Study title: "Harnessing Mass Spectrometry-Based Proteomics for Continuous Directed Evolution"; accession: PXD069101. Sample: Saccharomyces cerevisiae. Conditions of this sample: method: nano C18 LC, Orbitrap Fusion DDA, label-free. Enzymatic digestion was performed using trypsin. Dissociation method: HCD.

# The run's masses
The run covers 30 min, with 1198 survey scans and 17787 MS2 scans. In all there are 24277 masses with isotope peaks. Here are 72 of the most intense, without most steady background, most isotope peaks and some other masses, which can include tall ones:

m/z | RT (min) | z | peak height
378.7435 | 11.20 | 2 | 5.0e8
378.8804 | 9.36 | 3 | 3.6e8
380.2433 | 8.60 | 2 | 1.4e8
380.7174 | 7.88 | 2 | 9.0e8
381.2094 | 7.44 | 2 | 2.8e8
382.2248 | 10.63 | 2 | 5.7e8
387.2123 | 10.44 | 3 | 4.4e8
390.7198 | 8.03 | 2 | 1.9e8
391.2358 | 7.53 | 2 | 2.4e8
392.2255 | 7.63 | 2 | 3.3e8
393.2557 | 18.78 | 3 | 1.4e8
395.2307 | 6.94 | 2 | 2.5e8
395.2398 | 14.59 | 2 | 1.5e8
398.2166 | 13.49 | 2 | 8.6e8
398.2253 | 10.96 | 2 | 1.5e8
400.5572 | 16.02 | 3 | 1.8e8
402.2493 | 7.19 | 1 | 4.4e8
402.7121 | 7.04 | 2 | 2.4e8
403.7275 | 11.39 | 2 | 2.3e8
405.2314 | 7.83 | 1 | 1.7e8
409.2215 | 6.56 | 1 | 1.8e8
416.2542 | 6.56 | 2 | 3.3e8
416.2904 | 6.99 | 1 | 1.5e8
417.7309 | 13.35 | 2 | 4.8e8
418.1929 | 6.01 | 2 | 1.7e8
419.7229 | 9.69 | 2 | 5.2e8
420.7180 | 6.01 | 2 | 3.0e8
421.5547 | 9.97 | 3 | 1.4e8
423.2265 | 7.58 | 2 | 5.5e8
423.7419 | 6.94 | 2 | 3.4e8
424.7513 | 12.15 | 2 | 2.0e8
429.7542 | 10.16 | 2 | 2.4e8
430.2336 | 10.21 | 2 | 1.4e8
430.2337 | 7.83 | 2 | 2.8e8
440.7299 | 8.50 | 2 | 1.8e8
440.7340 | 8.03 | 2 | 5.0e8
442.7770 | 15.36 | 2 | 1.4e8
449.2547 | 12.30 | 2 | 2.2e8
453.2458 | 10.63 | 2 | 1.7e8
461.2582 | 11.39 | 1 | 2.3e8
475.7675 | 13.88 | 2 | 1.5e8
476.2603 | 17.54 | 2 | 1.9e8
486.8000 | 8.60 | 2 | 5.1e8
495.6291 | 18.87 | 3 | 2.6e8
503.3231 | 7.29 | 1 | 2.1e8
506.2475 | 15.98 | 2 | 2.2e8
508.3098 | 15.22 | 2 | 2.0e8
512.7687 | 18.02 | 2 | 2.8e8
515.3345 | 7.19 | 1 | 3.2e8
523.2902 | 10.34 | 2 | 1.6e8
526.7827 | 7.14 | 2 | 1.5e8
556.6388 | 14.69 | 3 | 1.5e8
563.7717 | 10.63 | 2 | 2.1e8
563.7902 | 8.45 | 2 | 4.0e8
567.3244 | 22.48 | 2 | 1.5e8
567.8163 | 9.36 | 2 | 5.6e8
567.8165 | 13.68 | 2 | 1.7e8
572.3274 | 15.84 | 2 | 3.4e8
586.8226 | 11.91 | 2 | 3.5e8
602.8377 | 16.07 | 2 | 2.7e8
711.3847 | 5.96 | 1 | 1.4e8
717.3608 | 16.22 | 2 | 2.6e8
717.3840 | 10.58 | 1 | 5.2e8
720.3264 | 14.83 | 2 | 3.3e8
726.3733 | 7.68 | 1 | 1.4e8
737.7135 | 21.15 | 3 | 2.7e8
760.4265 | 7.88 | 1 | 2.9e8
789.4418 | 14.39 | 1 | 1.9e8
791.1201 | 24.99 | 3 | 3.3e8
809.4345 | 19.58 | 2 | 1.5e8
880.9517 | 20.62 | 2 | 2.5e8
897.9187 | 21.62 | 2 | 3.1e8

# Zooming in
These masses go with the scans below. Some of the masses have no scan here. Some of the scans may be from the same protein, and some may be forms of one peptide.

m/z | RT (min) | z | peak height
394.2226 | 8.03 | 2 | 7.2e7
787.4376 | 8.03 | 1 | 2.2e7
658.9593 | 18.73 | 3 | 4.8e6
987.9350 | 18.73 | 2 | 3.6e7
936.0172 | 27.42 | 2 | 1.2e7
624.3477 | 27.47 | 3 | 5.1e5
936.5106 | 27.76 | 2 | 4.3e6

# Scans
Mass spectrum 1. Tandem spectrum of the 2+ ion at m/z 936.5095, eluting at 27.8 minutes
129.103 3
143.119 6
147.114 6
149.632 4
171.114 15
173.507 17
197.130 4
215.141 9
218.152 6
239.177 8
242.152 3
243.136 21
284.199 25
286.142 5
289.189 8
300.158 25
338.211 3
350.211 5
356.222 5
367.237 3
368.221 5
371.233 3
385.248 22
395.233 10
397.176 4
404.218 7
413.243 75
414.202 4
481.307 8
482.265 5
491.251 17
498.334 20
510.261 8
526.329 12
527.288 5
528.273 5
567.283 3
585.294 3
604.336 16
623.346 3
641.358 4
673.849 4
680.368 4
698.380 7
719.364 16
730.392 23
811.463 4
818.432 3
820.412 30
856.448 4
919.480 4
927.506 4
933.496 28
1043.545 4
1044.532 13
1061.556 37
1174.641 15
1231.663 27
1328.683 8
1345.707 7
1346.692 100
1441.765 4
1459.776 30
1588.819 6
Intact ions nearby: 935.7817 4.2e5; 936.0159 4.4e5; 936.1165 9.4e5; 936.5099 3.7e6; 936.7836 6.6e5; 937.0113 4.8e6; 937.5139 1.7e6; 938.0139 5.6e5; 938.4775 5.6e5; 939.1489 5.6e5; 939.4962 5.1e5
Plausible peptides:
  LGLEIN[Deamidated]GIQLTDLSDAAK: near certain
Protein: Alpha-ketoglutarate-dependent sulfonate dioxygenase (JLP1, Q12358)
Fragment matches:
y1-H2O	129.103
a2	143.119
y1	147.114
b2	171.114
internal-LT-H2O	197.130
internal-LT	215.141
y2	218.152
internal-IQ	242.152
internal-LE	243.136
b3	284.199
internal-IN[Deamidated]G	286.142
y3	289.189
internal-GLE	300.158
internal-LEI-H2O	338.211
internal-LEI	356.222
a4	385.248
b4-H2O	395.233
y4	404.218
b4	413.243
internal-N[Deamidated]GIQ	414.202
y5	491.251
a5	498.334
b5	526.329
y6	604.336
b6-H2O	623.346
b6	641.358
y13^2+	673.849
b7-H2O	680.368
b7	698.380
y7	719.364
y14^2+	730.392
b8	811.463
y8	820.412
prec-H2O^2+	927.506
y9	933.496
y10-H2O	1043.545
y10-NH3	1044.532
y10	1061.556
y11	1174.641
y12	1231.663
y13-H2O	1328.683
y13	1346.692
y14-H2O	1441.765
y14	1459.776
y15	1588.819

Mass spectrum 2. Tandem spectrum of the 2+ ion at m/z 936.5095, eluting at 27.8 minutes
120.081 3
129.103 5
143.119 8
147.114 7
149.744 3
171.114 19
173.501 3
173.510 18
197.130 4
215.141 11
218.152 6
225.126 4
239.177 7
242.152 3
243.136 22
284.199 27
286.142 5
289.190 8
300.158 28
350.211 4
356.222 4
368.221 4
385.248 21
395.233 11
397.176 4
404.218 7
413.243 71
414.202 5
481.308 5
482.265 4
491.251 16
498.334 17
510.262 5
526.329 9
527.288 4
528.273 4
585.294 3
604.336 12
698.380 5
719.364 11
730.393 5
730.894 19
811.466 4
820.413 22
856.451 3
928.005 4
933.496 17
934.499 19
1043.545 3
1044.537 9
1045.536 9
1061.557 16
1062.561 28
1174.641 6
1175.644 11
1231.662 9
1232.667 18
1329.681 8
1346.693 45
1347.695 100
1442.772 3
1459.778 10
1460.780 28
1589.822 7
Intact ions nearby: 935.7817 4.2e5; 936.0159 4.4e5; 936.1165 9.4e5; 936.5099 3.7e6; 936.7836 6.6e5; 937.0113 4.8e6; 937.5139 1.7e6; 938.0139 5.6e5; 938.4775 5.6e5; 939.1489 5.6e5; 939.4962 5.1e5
The same precursor as scan 1 and at about the same time. Recurring here: that scan's y8, y9, y10, y11, y12, y13, y14 and y14^2+.
Plausible peptides:
  LGLEIN[Deamidated]GIQLTDLSDAAK: very likely
Protein: Alpha-ketoglutarate-dependent sulfonate dioxygenase (JLP1, Q12358)
Fragment matches:
y1-H2O	129.103
a2	143.119
y1	147.114
b2	171.114
internal-LT-H2O	197.130
internal-LT	215.141
y2	218.152
internal-LE-H2O	225.126
internal-IQ	242.152
internal-LE	243.136
b3	284.199
internal-IN[Deamidated]G	286.142
y3	289.190
internal-GLE	300.158
internal-LEI	356.222
a4	385.248
b4-H2O	395.233
y4	404.218
b4	413.243
internal-N[Deamidated]GIQ	414.202
y5	491.251
a5	498.334
b5	526.329
y6	604.336
b7	698.380
y7	719.364
y14^2+	730.393
b8	811.466
y8	820.413
prec-NH3^2+	928.005
y9	933.496
y9 iso1	934.499
y10-H2O	1043.545
y10-NH3	1044.537
y10-NH3 iso1	1045.536
y10	1061.557
y11	1174.641
y12	1231.662
y13	1346.693
y14	1459.778

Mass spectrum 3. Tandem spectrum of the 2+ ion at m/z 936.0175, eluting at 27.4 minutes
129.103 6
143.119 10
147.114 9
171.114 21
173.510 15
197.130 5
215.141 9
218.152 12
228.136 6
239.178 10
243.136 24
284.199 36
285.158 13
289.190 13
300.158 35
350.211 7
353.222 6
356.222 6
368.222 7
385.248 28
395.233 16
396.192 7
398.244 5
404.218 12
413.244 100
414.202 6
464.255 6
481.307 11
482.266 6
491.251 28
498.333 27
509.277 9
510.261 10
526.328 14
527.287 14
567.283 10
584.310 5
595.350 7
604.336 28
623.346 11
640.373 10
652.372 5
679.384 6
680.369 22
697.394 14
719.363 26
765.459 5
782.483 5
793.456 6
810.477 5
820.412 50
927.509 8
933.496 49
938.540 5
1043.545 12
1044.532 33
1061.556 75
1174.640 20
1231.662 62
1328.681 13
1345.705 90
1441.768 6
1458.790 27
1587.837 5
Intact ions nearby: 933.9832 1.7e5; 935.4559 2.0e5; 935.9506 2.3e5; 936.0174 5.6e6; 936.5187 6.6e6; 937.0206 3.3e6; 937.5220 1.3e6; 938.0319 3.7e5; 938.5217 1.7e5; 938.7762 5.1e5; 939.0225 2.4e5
Against scan 1, the neutral mass is about 0.98 Da lighter. Recurring here: that scan's y5, y6, y7, y8, y9, y10, y11 and y12. Moved by the same mass: scan 1's b6 to 640.373, b7 to 697.394, b8 to 810.477, y13 to 1345.705, y14 to 1458.790.
Plausible peptides:
  LGLEINGIQLTDLSDAAK: near certain
Protein: Alpha-ketoglutarate-dependent sulfonate dioxygenase (JLP1, Q12358)
Fragment matches:
y1-H2O	129.103
a2	143.119
y1	147.114
b2	171.114
internal-LT-H2O	197.130
internal-LT	215.141
y2	218.152
internal-IN	228.136
internal-LE	243.136
b3	284.199
internal-ING	285.158
y3	289.190
internal-GLE	300.158
internal-LEI	356.222
a4	385.248
b4-H2O	395.233
internal-INGI	398.244
y4	404.218
b4	413.244
internal-EING	414.202
y5	491.251
a5	498.333
b5	526.328
y6	604.336
b6-NH3	623.346
b6	640.373
b7-H2O	679.384
b7-NH3	680.369
b7	697.394
y7	719.363
a8	782.483
b8-NH3	793.456
b8	810.477
y8	820.412
prec-NH3^2+	927.509
y9	933.496
b9	938.540
y10-H2O	1043.545
y10-NH3	1044.532
y10	1061.556
y11	1174.640
y12	1231.662
y13-NH3	1328.681
y13	1345.705
y14-NH3	1441.768
y14	1458.790
y15	1587.837

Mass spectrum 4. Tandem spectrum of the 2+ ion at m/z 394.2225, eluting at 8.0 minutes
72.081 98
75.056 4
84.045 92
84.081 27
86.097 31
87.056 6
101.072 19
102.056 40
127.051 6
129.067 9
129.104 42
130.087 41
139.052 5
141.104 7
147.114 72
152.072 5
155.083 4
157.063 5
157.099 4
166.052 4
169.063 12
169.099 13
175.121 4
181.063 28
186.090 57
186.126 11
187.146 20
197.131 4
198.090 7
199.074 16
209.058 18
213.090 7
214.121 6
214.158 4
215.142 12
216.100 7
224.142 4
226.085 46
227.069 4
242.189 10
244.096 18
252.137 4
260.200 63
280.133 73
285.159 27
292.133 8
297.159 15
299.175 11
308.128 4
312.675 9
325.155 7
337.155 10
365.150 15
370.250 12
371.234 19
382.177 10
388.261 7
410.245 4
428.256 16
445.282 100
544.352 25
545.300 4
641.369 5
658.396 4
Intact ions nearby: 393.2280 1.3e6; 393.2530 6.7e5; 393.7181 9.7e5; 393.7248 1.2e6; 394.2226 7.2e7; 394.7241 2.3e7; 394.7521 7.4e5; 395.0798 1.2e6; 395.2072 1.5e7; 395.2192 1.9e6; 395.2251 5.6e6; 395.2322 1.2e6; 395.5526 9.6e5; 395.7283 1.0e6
Plausible peptides:
  ENVGQLK: near certain
Protein: Alpha-ketoglutarate-dependent sulfonate dioxygenase (JLP1, Q12358)
Fragment matches:
imm. V	72.081
imm. E-H2O	84.045
imm. K-NH3	84.081
imm. L/I	86.097
imm. N	87.056
imm. Q	101.072
a1	102.056
y1-H2O	129.104
y1-NH3	130.087
y1	147.114
internal-VG	157.099
internal-GQ	186.090
internal-NV-CO	186.126
internal-NV	214.121
a2	216.100
b2-H2O	226.085
b2-NH3	227.069
y2-H2O	242.189
b2	244.096
y2	260.200
internal-VGQ	285.159
internal-GQL	299.175
b3-H2O	325.155
y3-H2O	370.250
y3-NH3	371.234
b4-H2O	382.177
y3	388.261
y4-NH3	428.256
y4	445.282
y5	544.352
y6-NH3	641.369
y6	658.396

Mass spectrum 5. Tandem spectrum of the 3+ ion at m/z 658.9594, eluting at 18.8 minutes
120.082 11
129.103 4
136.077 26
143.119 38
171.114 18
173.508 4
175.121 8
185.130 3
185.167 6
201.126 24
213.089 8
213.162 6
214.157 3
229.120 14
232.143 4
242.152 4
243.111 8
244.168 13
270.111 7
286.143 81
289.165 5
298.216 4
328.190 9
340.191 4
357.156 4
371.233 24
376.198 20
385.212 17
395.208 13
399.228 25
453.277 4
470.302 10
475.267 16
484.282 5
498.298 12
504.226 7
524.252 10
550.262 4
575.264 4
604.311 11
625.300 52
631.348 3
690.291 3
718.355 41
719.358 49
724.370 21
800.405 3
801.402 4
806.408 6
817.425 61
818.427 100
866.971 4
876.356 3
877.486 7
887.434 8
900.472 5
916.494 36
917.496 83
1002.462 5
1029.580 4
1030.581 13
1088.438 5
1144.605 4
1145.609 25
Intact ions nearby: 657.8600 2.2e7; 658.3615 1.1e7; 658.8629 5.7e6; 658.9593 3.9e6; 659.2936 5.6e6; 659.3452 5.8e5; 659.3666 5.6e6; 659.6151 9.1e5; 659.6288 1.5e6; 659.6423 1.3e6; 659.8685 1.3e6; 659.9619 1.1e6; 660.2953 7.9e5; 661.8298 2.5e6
Plausible peptides:
  NQNFADEGPDYVTEYGR: near certain
Protein: Alpha-ketoglutarate-dependent sulfonate dioxygenase (JLP1, Q12358)
Fragment matches:
imm. F	120.082
imm. Y	136.077
y1	175.121
y2	232.143
b2	243.111
b3	357.156
y3	395.208
b4	504.226
y4	524.252
y9^2+	550.262
b5	575.264
y5	625.300
b6	690.291
y6	724.370
b8	876.356
y7	887.434
y8	1002.462
b10	1088.438

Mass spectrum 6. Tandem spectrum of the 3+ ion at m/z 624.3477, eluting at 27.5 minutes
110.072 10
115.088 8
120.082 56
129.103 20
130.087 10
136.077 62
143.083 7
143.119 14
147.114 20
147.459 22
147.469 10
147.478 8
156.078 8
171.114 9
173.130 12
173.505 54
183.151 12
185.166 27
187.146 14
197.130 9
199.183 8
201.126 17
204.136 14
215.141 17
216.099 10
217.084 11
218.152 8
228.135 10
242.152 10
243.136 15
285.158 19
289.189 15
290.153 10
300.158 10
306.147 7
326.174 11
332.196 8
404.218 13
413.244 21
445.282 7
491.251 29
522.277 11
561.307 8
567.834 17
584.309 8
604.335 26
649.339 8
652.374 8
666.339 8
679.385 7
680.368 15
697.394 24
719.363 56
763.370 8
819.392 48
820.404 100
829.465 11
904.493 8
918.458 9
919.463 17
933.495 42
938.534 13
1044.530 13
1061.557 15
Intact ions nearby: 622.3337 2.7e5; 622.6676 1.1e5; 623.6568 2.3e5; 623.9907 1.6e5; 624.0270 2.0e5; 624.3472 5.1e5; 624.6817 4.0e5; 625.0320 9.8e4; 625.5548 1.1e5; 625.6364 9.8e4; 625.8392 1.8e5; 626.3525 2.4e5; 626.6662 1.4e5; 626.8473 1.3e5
The same neutral mass as scan 3, in a different charge state and at about the same time. Recurring here: that scan's y3, y4, y5, y6, y7, y8, y9 and y10.
Plausible peptides:
  LGLEINGIQLTDLSDAAK: near certain
Protein: Alpha-ketoglutarate-dependent sulfonate dioxygenase (JLP1, Q12358)
Fragment matches:
internal-AA-CO	115.088
y1-H2O	129.103
y1-NH3	130.087
internal-AA	143.083
a2	143.119
y1	147.114
b2	171.114
internal-LT-CO	187.146
internal-LT-H2O	197.130
y2-NH3	201.126
internal-LT	215.141
internal-TD	217.084
y2	218.152
internal-IN	228.135
internal-IQ	242.152
internal-LE	243.136
internal-ING	285.158
y3	289.189
internal-GLE	300.158
y4	404.218
b4	413.244
y5	491.251
y10-H2O^2+	522.277
y6	604.335
b7-H2O	679.385
b7-NH3	680.368
b7	697.394
y7	719.363
y8	820.404
y9	933.495
b9	938.534
y10-NH3	1044.530
y10	1061.557

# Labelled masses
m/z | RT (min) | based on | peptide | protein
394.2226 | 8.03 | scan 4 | ENVGQLK | JLP1
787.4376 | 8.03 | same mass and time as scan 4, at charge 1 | ENVGQLK | JLP1
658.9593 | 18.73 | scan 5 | NQNFADEGPDYVTEYGR | JLP1
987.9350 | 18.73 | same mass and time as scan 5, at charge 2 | NQNFADEGPDYVTEYGR | JLP1
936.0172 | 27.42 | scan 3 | LGLEINGIQLTDLSDAAK | JLP1
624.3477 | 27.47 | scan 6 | LGLEINGIQLTDLSDAAK | JLP1
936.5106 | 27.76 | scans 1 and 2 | LGLEIN[Deamidated]GIQLTDLSDAAK | JLP1

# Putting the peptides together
- Scans 1, 2, 3, 4, 5 and 6: 3 peptides of Alpha-ketoglutarate-dependent sulfonate dioxygenase (JLP1, Q12358). These scans cover residues 108-114, 122-139 and 156-172 of its 412 residues.